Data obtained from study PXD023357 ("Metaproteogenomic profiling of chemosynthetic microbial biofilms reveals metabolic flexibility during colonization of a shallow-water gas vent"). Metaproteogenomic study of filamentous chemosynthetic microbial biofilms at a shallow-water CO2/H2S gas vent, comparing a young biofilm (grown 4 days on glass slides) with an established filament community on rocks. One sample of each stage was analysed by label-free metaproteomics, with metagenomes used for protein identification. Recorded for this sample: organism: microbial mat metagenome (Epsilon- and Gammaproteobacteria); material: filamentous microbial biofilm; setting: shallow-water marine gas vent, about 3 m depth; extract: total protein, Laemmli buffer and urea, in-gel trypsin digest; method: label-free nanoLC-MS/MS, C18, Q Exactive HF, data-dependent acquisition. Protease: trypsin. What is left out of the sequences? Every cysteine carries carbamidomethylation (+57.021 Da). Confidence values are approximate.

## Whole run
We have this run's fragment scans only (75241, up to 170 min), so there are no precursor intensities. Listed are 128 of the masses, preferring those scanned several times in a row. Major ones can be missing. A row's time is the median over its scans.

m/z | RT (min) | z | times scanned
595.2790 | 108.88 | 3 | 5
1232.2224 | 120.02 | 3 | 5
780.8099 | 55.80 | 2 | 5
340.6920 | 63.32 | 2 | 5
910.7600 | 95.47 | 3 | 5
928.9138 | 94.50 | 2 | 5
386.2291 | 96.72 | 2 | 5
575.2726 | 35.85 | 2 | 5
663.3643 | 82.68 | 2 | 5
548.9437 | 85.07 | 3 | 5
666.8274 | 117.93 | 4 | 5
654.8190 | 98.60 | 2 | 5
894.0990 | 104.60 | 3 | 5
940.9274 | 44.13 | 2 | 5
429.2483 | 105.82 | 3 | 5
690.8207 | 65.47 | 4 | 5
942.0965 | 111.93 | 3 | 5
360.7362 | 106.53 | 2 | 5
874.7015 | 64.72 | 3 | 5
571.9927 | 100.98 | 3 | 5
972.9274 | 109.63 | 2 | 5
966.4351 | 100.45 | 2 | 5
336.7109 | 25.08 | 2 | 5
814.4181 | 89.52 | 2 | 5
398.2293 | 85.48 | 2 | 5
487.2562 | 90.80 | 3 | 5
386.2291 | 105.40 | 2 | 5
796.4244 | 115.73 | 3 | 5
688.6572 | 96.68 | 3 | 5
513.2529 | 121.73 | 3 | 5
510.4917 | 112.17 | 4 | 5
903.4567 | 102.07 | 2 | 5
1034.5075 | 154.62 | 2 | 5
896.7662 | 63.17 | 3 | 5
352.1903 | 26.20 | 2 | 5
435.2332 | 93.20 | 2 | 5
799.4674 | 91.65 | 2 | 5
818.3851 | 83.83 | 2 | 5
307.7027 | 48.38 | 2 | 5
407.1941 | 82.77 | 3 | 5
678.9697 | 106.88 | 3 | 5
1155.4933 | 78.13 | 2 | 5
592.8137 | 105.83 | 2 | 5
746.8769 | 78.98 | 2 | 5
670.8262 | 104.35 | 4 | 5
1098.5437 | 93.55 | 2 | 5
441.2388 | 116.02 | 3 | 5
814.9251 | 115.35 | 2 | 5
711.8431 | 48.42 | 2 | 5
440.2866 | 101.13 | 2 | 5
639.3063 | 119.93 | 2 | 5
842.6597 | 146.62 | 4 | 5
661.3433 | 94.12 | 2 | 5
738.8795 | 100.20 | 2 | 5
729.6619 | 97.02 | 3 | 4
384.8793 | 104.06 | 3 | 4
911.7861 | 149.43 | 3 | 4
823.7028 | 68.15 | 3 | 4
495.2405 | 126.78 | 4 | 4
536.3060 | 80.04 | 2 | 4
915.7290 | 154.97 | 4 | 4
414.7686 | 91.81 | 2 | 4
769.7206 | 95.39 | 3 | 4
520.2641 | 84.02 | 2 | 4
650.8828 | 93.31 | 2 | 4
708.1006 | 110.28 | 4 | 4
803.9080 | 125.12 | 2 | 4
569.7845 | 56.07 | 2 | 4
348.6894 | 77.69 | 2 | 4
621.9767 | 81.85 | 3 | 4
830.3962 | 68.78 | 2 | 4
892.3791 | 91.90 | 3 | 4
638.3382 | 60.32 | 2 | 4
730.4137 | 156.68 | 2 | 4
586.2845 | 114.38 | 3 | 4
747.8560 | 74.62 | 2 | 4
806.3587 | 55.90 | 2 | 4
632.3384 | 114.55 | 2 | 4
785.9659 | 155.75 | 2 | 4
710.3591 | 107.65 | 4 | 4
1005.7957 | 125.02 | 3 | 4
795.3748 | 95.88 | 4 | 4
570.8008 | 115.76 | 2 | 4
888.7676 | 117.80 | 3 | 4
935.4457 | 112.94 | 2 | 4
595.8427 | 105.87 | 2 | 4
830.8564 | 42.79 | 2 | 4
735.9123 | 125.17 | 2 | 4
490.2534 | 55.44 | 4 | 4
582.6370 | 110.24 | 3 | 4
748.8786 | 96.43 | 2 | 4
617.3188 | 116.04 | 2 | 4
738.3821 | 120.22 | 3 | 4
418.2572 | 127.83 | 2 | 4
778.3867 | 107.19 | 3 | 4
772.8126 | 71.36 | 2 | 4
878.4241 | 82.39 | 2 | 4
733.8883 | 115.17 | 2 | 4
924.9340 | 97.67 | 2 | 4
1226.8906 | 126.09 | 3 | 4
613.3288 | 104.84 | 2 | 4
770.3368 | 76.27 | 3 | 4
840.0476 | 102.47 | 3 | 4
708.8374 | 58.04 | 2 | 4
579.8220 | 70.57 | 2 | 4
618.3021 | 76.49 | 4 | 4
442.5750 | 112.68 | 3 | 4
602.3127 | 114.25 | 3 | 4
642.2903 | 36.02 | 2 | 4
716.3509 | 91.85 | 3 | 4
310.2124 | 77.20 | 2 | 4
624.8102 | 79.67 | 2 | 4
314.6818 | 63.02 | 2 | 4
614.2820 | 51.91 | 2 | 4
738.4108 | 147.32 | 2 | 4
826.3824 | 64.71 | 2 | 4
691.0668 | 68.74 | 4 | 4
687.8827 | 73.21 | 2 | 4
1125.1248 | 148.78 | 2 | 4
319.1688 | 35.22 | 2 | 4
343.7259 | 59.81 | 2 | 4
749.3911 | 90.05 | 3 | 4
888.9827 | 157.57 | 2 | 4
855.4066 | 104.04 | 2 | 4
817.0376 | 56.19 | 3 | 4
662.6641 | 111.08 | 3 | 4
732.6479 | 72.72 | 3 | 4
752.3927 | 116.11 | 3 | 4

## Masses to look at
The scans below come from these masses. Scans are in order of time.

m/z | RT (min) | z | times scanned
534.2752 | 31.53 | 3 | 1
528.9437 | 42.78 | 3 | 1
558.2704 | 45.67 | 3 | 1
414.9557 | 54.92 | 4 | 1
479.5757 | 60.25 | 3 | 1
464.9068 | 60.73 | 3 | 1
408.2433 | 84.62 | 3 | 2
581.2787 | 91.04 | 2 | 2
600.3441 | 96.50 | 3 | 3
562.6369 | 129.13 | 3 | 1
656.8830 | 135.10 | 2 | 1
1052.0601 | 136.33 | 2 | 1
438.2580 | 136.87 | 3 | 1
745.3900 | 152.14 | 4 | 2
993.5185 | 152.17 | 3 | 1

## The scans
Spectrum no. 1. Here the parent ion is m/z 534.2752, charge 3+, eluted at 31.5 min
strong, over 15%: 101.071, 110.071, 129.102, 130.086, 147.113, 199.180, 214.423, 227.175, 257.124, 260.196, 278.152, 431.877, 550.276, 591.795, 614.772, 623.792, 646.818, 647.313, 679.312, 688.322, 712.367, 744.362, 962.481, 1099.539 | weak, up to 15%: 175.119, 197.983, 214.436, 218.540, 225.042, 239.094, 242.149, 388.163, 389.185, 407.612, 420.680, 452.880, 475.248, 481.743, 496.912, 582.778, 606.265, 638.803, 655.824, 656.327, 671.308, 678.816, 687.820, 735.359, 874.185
Hits:
#1 ILQM[+15.9949]HSNSREEIK, probability 0.99
Ion assignments: immonium Q (101.071), immonium H (110.071), y1-H2O (129.102), y1-NH3 (130.086), y1 (147.113), a2 (199.180), b2 (227.175), y2 (260.196), int LQM[+15.9949] (389.185), y8²⁺ (481.743), y9²⁺ (550.276), y10-CH4SO²⁺ (591.795), y10²⁺ (623.792), y11-CH4SO²⁺ (655.824), b11²⁺ (671.308), y11-H2O²⁺ (678.816), y11-NH3²⁺ (679.312), y11²⁺ (687.820), y12-CH4SO²⁺ (712.367), y12-H2O²⁺ (735.359), y12²⁺ (744.362), y8 (962.481), y9 (1099.539)

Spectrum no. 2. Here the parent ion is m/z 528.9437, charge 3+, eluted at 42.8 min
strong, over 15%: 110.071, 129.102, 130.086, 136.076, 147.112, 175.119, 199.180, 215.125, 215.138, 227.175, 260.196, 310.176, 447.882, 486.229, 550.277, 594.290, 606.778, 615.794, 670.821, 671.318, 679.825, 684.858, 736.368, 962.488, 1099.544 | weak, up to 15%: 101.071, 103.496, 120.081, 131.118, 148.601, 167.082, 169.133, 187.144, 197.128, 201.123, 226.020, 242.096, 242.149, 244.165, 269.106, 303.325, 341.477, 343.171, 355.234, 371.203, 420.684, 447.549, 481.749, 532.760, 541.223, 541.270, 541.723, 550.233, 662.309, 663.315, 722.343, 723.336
Compared with scan 1, the neutral mass is about 15.99 Da lighter. The peaks in common include scan 1's b2, y1, y2, y8, y8²⁺, y9 and y9²⁺. Shifted by that mass, divided by the ion's charge: that scan's b11²⁺ to 663.315, y10²⁺ to 615.794, y11²⁺ to 679.825, y12²⁺ to 736.368.
Hits:
#1 ILQMHSNSREEIK, probability 0.99
Ion assignments: immonium Q (101.071), immonium H (110.071), y1-H2O (129.102), y1-NH3 (130.086), y1 (147.112), a2 (199.180), b2 (227.175), int LQ (242.149), y2 (260.196), int MH (269.106), b3 (355.234), y8²⁺ (481.749), y9-H2O²⁺ (541.270), y9²⁺ (550.277), y10²⁺ (615.794), b11²⁺ (663.315), y11-H2O²⁺ (670.821), y11-NH3²⁺ (671.318), y11²⁺ (679.825), y12²⁺ (736.368), y8 (962.488), y9 (1099.544)

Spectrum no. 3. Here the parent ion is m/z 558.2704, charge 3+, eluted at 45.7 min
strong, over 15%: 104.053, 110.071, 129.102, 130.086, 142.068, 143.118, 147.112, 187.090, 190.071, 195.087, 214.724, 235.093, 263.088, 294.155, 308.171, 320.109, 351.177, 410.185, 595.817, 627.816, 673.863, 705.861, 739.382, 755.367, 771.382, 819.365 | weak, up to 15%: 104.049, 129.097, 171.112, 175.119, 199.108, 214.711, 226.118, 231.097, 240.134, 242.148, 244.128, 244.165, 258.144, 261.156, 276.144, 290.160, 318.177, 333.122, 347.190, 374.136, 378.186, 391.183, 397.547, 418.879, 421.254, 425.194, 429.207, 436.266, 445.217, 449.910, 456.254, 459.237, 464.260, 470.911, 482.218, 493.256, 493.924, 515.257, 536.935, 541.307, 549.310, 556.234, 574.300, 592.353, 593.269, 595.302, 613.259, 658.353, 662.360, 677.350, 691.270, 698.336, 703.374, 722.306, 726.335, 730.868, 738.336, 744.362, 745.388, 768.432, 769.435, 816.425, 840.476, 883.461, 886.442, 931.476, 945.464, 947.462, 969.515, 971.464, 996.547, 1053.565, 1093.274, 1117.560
Hits: unassigned

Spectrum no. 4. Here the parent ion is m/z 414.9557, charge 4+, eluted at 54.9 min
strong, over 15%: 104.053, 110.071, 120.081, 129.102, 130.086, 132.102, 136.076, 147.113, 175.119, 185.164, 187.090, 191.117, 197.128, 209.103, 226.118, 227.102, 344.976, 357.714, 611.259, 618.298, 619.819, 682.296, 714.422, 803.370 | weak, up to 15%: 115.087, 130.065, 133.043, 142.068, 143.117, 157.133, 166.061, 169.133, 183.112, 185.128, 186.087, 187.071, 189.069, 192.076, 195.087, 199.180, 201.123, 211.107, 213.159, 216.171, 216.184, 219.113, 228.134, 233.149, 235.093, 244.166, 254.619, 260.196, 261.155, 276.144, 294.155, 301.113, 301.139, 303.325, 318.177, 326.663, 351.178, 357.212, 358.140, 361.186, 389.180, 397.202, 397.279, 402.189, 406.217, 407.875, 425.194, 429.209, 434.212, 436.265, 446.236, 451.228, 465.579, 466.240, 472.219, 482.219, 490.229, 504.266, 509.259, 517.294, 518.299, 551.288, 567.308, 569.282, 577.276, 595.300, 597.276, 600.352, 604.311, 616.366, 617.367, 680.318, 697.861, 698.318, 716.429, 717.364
Hits:
#1 MMGVHGVK[+14.0157]PEMQGNK, probability 0.80
Ion assignments: immonium M (104.053), immonium H (110.071), y1-H2O (129.102), y1-NH3 (130.086), y1 (147.113), a2 (235.093), y2 (261.155), int GVH (294.155), y3 (318.177), int GVHG (351.178), int PEM (358.140), y7²⁺ (402.189), int MGVH (425.194), y4-NH3 (429.209), int HGVK[+14.0157] (436.265), y4 (446.236), y13³⁺ (465.579), y14³⁺ (509.259), y10²⁺ (551.288), y5 (577.276), y11²⁺ (619.819), y13²⁺ (697.861), y7 (803.370)

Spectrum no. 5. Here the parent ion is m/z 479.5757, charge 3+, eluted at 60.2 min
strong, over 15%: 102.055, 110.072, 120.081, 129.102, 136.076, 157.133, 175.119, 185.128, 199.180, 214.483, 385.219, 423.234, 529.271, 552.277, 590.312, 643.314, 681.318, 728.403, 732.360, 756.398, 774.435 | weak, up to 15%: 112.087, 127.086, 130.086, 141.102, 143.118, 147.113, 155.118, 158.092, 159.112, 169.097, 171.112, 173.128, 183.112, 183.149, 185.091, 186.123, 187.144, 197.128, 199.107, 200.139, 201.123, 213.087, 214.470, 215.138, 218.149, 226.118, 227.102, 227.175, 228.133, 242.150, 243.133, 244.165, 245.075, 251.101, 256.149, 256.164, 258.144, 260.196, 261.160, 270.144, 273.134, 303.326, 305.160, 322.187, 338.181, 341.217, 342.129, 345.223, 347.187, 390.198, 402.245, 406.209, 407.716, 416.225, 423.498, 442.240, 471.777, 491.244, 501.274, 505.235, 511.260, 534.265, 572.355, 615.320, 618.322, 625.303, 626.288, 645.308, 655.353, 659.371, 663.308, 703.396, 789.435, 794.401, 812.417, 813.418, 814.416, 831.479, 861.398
Hits:
#1 RVEGSNLEETFR, probability 0.99
Ion assignments: immonium E (102.055), immonium R-NH3 (112.087), b2-NH3²⁺ (120.081), y1-NH3 (158.092), y1 (175.119), int NL-CO (200.139), int LE-CO (215.138), int NL (228.133), int LE (243.133), y2-NH3 (305.160), y2 (322.187), b3 (385.219), y3-NH3 (406.209), y3 (423.234), b4 (442.240), a5 (501.274), b5-H2O (511.260), b5 (529.271), y4-H2O (534.265), y4 (552.277), a6 (615.320), b6-H2O (625.303), b6-NH3 (626.288), b6 (643.314), y5-H2O (663.308), y5 (681.318), a7 (728.403), b7 (756.398), y6 (794.401)

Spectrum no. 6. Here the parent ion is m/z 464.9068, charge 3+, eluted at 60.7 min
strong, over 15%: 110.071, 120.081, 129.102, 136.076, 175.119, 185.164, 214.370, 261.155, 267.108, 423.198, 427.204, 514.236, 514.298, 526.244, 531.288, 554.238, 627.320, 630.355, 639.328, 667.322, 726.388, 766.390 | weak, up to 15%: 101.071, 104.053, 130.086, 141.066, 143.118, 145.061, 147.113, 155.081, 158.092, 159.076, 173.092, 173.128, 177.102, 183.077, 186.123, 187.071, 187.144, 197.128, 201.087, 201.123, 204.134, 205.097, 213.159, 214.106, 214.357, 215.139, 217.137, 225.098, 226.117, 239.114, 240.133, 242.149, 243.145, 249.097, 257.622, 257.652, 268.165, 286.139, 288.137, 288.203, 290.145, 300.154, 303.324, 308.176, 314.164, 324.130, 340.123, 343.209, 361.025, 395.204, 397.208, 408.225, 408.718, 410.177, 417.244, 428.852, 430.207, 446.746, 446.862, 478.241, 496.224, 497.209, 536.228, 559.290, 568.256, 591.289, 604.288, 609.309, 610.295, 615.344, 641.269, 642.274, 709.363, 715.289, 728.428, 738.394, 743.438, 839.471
Hits:
#1 HEGVMIVISHDR, probability 0.99
Ion assignments: immonium M (104.053), immonium H (110.071), y1-NH3 (158.092), int EG-CO (159.076), int IS-CO (173.128), y1 (175.119), int IV-CO (185.164), int EG (187.071), int IS (201.123), y3-H2O²⁺ (205.097), int IV (213.159), y3²⁺ (214.106), int SH (225.098), a2 (239.114), b2-H2O (249.097), y4²⁺ (257.622), b2 (267.108), int EGV (286.139), int GVM (288.137), y2 (290.145), y5²⁺ (314.164), b3 (324.130), int SHD (340.123), a4 (395.204), y3-NH3 (410.177), b4 (423.198), y3 (427.204), y4-H2O (496.224), y4-NH3 (497.209), y4 (514.236), a5 (526.244), b5-H2O (536.228), b5 (554.238), y5-H2O (609.309), y5-NH3 (610.295), y5 (627.320), a6 (639.328), b6 (667.322), y6-NH3 (709.363), y6 (726.388), a7 (738.394), b7 (766.390), y7 (839.471)

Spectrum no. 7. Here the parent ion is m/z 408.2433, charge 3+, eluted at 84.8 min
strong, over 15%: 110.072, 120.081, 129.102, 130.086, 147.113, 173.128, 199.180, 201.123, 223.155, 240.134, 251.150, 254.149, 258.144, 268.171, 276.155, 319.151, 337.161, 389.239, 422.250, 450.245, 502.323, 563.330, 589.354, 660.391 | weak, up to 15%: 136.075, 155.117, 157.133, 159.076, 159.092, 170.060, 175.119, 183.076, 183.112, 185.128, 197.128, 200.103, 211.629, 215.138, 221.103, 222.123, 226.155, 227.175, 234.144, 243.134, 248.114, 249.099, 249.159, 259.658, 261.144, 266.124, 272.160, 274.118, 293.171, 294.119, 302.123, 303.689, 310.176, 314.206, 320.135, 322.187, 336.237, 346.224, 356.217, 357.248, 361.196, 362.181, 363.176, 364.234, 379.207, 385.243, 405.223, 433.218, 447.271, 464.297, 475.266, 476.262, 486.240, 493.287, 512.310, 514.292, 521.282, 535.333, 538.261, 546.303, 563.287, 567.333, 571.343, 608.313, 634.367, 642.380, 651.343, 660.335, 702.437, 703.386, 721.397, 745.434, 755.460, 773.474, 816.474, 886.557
Hits:
#1 AQHIIGTLIEK, probability 0.99
Ion assignments: immonium H (110.072), y1-H2O (129.102), y1-NH3 (130.086), y1 (147.113), int GT (159.076), b2-NH3 (183.076), int TL-H2O (197.128), int II-CO (199.180), b2 (200.103), int TL (215.138), int HI-CO (223.155), int II (227.175), int IE (243.134), int HI (251.150), int IGT-H2O (254.149), y2-H2O (258.144), int QH (266.124), int IGT (272.160), y2 (276.155), b3-H2O (319.151), b3-NH3 (320.135), y6-NH3²⁺ (322.187), b3 (337.161), int LIE (356.217), int HII (364.234), int QHI (379.207), int IIGT (385.243), y3 (389.239), a4 (422.250), b4-NH3 (433.218), b4 (450.245), y4 (502.323), y9²⁺ (512.310), a5 (535.333), b5-NH3 (546.303), b5 (563.330), y10-H2O²⁺ (567.333), y6-H2O (642.380), y6 (660.391), b7-H2O (703.386), b7 (721.397), y7-H2O (755.460), y7 (773.474), b8-H2O (816.474), y8 (886.557)

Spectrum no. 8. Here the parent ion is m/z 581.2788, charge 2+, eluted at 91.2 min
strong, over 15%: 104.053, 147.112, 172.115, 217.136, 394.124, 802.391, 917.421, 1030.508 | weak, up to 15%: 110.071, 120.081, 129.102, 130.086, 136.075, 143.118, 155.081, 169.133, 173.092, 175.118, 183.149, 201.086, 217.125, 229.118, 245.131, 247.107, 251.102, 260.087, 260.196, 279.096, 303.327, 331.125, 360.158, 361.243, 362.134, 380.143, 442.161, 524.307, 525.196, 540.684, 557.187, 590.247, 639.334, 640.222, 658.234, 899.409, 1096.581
Hits:
#1 MLDYDYTIK, probability 0.99
Ion assignments: immonium M (104.053), y1-H2O (129.102), y1-NH3 (130.086), immonium Y (136.075), y1 (147.112), a2 (217.136), int LD (229.118), b2 (245.131), int DY-CO (251.102), y2 (260.196), int DY (279.096), b3 (360.158), y3 (361.243), int DYT-H2O (362.134), int DYT (380.143), int DYD (394.124), int YDY (442.161), y4 (524.307), int DYDY (557.187), y5 (639.334), y6 (802.391), y7-H2O (899.409), y7 (917.421), y8 (1030.508)

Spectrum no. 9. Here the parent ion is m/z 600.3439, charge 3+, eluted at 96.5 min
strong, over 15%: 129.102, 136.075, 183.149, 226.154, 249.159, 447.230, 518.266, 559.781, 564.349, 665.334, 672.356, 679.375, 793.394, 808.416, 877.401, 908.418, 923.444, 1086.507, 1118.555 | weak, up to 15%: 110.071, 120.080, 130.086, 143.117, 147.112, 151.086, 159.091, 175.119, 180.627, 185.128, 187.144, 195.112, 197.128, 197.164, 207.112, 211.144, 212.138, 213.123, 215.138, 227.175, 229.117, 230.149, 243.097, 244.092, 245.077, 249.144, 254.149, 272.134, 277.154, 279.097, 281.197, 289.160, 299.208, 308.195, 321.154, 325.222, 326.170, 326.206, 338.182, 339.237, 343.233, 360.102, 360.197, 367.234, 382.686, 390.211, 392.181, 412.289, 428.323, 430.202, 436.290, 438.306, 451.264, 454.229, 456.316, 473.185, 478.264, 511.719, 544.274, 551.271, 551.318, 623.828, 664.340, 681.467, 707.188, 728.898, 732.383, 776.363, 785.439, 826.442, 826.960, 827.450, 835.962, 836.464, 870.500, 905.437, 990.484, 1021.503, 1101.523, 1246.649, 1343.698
Hits:
#1 KTLLPKPIDQFASANR, probability 0.99
Ion assignments: immonium F (120.080), y1 (175.119), b2-H2O (212.138), b2-NH3 (213.123), b2 (230.149), y2-NH3 (272.134), y2 (289.160), b3-H2O (325.222), int PID (326.170), b3-NH3 (326.206), int LPK (339.237), b3 (343.233), y3 (360.197), a4 (428.323), y4-NH3 (430.202), int LPKP (436.290), b4-H2O (438.306), y4 (447.230), int PIDQ (454.229), b4 (456.316), y5 (518.266), y10-NH3²⁺ (551.271), int PKPID (551.318), y10²⁺ (559.781), y11²⁺ (623.828), y6 (665.334), y12²⁺ (672.356), int PKPIDQ (679.375), b6 (681.467), y13²⁺ (728.898), y7-NH3 (776.363), y14²⁺ (785.439), y7 (793.394), y15-H2O²⁺ (826.960), y15-NH3²⁺ (827.450), y15²⁺ (835.962), y15²⁺ iso1 (836.464), y8 (908.418), y9 (1021.503), y10-NH3 (1101.523), y10 (1118.555), y11 (1246.649), y12 (1343.698)

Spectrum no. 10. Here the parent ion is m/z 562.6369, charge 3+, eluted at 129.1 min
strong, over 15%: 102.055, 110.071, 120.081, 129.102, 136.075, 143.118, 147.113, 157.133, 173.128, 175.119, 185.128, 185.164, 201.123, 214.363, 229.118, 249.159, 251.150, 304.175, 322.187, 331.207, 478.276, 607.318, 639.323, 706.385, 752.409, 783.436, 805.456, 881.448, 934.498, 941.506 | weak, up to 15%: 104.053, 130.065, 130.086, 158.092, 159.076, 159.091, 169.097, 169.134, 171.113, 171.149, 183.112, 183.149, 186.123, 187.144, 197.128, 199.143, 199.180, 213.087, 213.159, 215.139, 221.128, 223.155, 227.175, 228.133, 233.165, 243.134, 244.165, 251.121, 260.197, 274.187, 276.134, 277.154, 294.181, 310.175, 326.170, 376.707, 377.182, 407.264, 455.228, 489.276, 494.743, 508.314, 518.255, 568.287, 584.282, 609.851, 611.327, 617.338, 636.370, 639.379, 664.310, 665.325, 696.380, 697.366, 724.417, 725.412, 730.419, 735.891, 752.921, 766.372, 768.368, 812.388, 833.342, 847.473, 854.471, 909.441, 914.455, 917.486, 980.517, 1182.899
Hits:
#1 HIAPYGIEVVEFGVR, probability 0.99
Ion assignments: immonium E (102.055), immonium H (110.071), immonium F (120.081), immonium Y (136.075), int GI-CO (143.118), int IA-CO (157.133), y1-NH3 (158.092), int AP (169.097), int GI (171.113), int VV-CO (171.149), y1 (175.119), int IA (185.128), int VV (199.143), int EV-CO (201.123), int IE-CO (215.139), a2 (223.155), int EV (229.118), int IE (243.134), b2 (251.150), y2 (274.187), b3-H2O (304.175), b3 (322.187), y3 (331.207), b7²⁺ (376.707), y4 (478.276), y5 (607.318), a6 (611.327), b6 (639.323), y6 (706.385), a7 (724.417), b7 (752.409), y7 (805.456), b8 (881.448), y8 (934.498), b9 (980.517)

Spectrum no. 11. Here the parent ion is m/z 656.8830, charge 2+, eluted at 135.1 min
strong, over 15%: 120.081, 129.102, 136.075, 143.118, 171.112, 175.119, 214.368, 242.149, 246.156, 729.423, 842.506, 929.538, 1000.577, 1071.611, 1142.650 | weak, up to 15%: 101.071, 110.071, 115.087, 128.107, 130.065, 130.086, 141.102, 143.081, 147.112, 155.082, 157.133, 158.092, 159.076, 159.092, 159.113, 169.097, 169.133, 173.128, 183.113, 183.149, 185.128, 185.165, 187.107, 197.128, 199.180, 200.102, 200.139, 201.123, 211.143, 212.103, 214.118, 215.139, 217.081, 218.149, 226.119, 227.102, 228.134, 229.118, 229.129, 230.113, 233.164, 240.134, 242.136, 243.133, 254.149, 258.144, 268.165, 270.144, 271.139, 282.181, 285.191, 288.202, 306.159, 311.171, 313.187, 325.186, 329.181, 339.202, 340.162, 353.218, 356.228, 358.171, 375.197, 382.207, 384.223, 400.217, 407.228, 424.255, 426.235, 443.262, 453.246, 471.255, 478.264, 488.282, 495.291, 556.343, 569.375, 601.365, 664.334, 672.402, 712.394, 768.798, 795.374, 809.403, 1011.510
Hits:
#1 GIAAASLGAILEAR, probability 0.99
Ion assignments: int AA-CO (115.087), int AA (143.081), a2 (143.118), int IA-CO (157.133), y1-NH3 (158.092), int AS (159.076), b2 (171.112), int SL-CO (173.128), y1 (175.119), int SL-H2O (183.113), int IA (185.128), int SL (201.123), int AAS-H2O (212.103), int AAA (214.118), int LE-CO (215.139), y2-NH3 (229.129), int AAS (230.113), int SLG-H2O (240.134), b3 (242.149), int LE (243.133), y2 (246.156), int SLG (258.144), a4 (285.191), b4 (313.187), int ASLG (329.181), a5 (356.228), y3-NH3 (358.171), y3 (375.197), b5 (384.223), a6 (443.262), b6-H2O (453.246), b6 (471.255), y4 (488.282), y5 (601.365), y6 (672.402), b9 (712.394), y7 (729.423), y8 (842.506), y9 (929.538), y10 (1000.577), y11 (1071.611), y12 (1142.650)

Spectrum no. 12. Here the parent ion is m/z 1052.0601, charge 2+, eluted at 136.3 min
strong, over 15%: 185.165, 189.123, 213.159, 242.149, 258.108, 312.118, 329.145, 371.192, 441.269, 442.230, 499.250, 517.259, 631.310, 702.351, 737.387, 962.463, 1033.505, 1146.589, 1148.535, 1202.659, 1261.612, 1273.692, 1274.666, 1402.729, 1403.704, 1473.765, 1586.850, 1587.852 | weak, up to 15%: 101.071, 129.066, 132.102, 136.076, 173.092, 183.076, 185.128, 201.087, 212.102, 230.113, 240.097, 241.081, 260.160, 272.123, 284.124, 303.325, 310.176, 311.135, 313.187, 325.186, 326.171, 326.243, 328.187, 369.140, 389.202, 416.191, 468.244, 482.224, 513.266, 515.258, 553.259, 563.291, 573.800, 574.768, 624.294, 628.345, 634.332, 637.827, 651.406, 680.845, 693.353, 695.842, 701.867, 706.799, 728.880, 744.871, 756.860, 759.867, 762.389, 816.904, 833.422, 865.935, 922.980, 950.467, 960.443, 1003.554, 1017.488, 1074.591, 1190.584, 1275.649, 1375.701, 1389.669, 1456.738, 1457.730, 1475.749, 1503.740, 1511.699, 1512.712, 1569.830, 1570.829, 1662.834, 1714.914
Hits:
#1 LVLDPLNTHAQAEAIQEAGL, probability 0.99
Ion assignments: immonium Q (101.071), int AG (129.066), y1 (132.102), int AE-CO (173.092), int AE-H2O (183.076), int AI (185.128), a2 (185.165), y2 (189.123), int AE (201.087), b2 (213.159), int QE-CO (230.113), int QE-H2O (240.097), y3-H2O (242.149), int QE (258.108), y3 (260.160), int AEA (272.123), int QAE-H2O (311.135), int AIQ (313.187), int PLN (325.186), int LDP (326.171), b3 (326.243), int VLD (328.187), int QAE (329.145), y4-H2O (371.192), y4 (389.202), b4 (441.269), int EAIQ (442.230), y5-H2O (499.250), y5 (517.259), int PLNTH (563.291), b12-H2O²⁺ (628.345), int PLNTHA (634.332), b6 (651.406), b13-NH3²⁺ (693.353), b13²⁺ (701.867), b14-NH3²⁺ (728.880), b14²⁺ (737.387), b9 (1003.554), b10 (1074.591), b11 (1202.659), b12 (1273.692), b13 (1402.729), b14-NH3 (1456.738), b14-NH3 iso1 (1457.730), b14 (1473.765), b15-NH3 (1569.830), b15-NH3 iso1 (1570.829), b15 (1586.850), b15 iso1 (1587.852), y16 (1662.834), b16 (1714.914)

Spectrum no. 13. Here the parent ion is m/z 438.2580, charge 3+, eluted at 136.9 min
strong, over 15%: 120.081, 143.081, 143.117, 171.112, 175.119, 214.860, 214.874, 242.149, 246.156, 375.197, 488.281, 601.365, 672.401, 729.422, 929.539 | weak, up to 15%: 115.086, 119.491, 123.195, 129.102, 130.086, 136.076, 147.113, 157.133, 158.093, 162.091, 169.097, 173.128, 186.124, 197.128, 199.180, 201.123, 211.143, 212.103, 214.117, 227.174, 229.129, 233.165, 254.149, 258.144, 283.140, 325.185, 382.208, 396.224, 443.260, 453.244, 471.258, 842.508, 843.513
The same neutral mass as scan 11, in a different charge state, but 2 min later. Recurring here: scan 11's y2, y3, y4, y5, y6, y7, y8 and y9.
Hits:
#1 GIAAASLGAILEAR, probability 0.99
Ion assignments: int AA-CO (115.086), int AA (143.081), a2 (143.117), y1-NH3 (158.093), b2 (171.112), int SL-CO (173.128), y1 (175.119), int IL-CO (199.180), int SL (201.123), int AAA (214.117), int IL (227.174), y2-NH3 (229.129), b3 (242.149), y2 (246.156), int SLG (258.144), y3 (375.197), a6 (443.260), b6-H2O (453.244), b6 (471.258), y4 (488.281), y5 (601.365), y6 (672.401), y7 (729.422), y8 (842.508), y9 (929.539)

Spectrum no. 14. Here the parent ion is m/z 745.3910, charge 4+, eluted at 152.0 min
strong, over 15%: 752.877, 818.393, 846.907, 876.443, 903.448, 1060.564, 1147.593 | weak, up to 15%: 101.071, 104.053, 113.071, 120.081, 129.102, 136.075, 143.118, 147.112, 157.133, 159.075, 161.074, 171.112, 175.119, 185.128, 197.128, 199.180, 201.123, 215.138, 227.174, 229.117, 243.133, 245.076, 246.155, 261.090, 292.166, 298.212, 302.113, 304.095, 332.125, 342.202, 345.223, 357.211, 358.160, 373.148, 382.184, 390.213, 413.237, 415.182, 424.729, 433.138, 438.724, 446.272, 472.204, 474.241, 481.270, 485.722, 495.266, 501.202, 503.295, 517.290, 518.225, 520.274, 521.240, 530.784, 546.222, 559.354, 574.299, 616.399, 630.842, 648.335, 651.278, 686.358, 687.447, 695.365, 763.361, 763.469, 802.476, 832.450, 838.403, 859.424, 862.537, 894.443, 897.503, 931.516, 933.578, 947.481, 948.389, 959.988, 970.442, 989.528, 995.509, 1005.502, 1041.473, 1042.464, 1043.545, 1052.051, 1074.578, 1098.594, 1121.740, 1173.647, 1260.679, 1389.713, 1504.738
Hits:
#1 YKS[+27.9949]LQDIIAILGMDELSEEDKLTVAR, probability 0.85
Ion assignments: immonium Q (101.071), immonium M (104.053), immonium Y (136.075), int LG-CO (143.118), int IA-CO (157.133), int LG (171.112), y1 (175.119), int IA (185.128), int LT-H2O (197.128), int II-CO (199.180), int LS (201.123), int LT (215.138), int II (227.174), int S[+27.9949]L (229.117), int EL (243.133), int DE (245.076), y2 (246.155), b2 (292.166), int IIA (298.212), int GMD (304.095), int DII (342.202), y3 (345.223), int KS[+27.9949]L (357.211), int DEL (358.160), b6²⁺ (382.184), int DIIA (413.237), int GMDE (433.138), b7²⁺ (438.724), y4 (446.272), int S[+27.9949]LQD (472.204), b8²⁺ (495.266), b4 (520.274), b9²⁺ (530.784), y5 (559.354), y10²⁺ (574.299), y11²⁺ (630.842), b5 (648.335), y12-H2O²⁺ (686.358), y6 (687.447), y12²⁺ (695.365), y13²⁺ (752.877), b6 (763.361), y7 (802.476), y14²⁺ (818.393), y15²⁺ (846.907), b7-NH3 (859.424), b7 (876.443), y16-H2O²⁺ (894.443), y16²⁺ (903.448), y8 (931.516), b17²⁺ (959.988), b8 (989.528), y18²⁺ (995.509), b9-NH3 (1043.545), y19²⁺ (1052.051), b9 (1060.564), y10 (1147.593), b10 (1173.647), y11 (1260.679), y12 (1389.713), y13 (1504.738)

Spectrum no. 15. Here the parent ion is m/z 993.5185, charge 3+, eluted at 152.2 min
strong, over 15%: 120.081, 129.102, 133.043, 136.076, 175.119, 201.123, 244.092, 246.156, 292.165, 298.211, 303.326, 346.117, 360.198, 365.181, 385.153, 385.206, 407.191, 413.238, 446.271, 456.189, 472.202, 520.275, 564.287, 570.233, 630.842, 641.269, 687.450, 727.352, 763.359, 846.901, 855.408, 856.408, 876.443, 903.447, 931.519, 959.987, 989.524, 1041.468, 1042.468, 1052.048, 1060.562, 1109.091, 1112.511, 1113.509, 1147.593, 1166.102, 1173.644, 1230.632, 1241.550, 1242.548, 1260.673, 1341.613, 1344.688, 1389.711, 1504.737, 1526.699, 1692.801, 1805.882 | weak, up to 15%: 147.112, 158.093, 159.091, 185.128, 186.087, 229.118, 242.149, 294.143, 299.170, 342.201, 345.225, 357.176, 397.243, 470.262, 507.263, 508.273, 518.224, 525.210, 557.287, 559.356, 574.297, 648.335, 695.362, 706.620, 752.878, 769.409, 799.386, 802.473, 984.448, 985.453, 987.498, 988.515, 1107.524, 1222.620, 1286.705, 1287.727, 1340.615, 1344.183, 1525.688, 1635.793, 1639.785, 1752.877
Same neutral mass as scan 14, in a different charge state and at about the same time. Shared peaks include scan 14's y11²⁺, y12, y12²⁺, y13, y13²⁺, y15²⁺, y16²⁺ and y19²⁺.
Hits:
#1 YKS[+27.9949]LQDIIAILGMDELSEEDKLTVAR, probability 0.80
#2 [+27.9949]-YKSLQDIIAILGMDELSEEDKLTVAR, probability 0.05
The fragments leave the site open.
Ion assignments (best match): immonium Y (136.076), y1-NH3 (158.093), y1 (175.119), int IA (185.128), int LS (201.123), int S[+27.9949]L (229.118), int LQ (242.149), int QD (244.092), y2 (246.156), b2 (292.165), int IIA (298.211), int DII (342.201), y3 (345.225), int S[+27.9949]LQ (357.176), b3 (407.191), int DIIA (413.238), y4 (446.271), int LQDI (470.262), int S[+27.9949]LQD (472.202), b4 (520.275), y5 (559.356), y10²⁺ (574.297), y11²⁺ (630.842), b5 (648.335), y6 (687.450), y12²⁺ (695.362), y13²⁺ (752.878), b6 (763.359), y7 (802.473), y15²⁺ (846.901), b7 (876.443), y16²⁺ (903.447), y8 (931.519), b17²⁺ (959.987), precursor-H2O³⁺ (987.498), b8 (989.524), y19²⁺ (1052.048), b9 (1060.562), y10 (1147.593), y21²⁺ (1166.102), b10 (1173.644), y11 (1260.673), y24²⁺ (1344.183), y12 (1389.711), y13 (1504.737), y14 (1635.793), y15 (1692.801), y16 (1805.882)

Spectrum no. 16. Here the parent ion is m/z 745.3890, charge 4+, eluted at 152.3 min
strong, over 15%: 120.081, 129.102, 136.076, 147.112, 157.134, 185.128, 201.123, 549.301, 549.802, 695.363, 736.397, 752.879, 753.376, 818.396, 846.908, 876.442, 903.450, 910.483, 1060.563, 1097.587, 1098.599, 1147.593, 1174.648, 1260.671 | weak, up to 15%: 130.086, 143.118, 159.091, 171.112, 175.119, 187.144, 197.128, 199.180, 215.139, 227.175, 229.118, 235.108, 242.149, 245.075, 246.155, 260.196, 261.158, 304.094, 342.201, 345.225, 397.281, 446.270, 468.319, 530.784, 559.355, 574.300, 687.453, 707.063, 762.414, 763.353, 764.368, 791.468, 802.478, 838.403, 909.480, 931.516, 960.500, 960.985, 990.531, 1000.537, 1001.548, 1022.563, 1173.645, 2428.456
Hits:
#1 [+27.9949]-YKSLQDIIAILGMDELSEEDKLTVAR, probability 0.40
#2 YKS[+27.9949]LQDIIAILGMDELSEEDKLTVAR, probability 0.30
#3 YK[+27.9949]SLQDIIAILGMDELSEEDKLTVAR, probability 0.15
The fragments leave the site open.
Ion assignments (best match): immonium Y (136.076), int LG-CO (143.118), int IA-CO (157.134), int LG (171.112), y1 (175.119), int IA (185.128), int LT-CO (187.144), int LT-H2O (197.128), int II-CO (199.180), int SL (201.123), int LT (215.139), int II (227.175), int DI (229.118), int LQ (242.149), int DE (245.075), y2 (246.155), int GMD (304.094), int DII (342.201), y3 (345.225), y4 (446.270), b9²⁺ (530.784), y5 (559.355), y10²⁺ (574.300), y6 (687.453), y12²⁺ (695.363), y13²⁺ (752.879), y13²⁺ iso1 (753.376), b6 (763.353), y7 (802.478), y14²⁺ (818.396), y15-NH3²⁺ (838.403), y15²⁺ (846.908), b7 (876.442), y16²⁺ (903.450), y8 (931.516), b9 (1060.563), y10 (1147.593), b10 (1173.645), b10 iso1 (1174.648), y11 (1260.671)

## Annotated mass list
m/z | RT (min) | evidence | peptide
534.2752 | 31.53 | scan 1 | ILQM[+15.9949]HSNSREEIK
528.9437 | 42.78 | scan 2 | ILQMHSNSREEIK
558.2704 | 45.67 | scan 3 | unassigned
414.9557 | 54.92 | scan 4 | MMGVHGVK[+14.0157]PEMQGNK (uncertain)
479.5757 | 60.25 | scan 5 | RVEGSNLEETFR
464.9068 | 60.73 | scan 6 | HEGVMIVISHDR
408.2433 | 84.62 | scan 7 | AQHIIGTLIEK
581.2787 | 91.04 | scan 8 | MLDYDYTIK
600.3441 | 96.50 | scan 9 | KTLLPKPIDQFASANR
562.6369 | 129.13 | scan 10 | HIAPYGIEVVEFGVR
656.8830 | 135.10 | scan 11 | GIAAASLGAILEAR
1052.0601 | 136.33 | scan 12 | LVLDPLNTHAQAEAIQEAGL
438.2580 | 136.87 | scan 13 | GIAAASLGAILEAR
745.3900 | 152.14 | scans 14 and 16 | YKS[+27.9949]LQDIIAILGMDELSEEDKLTVAR
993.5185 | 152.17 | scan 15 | YKS[+27.9949]LQDIIAILGMDELSEEDKLTVAR (site uncertain)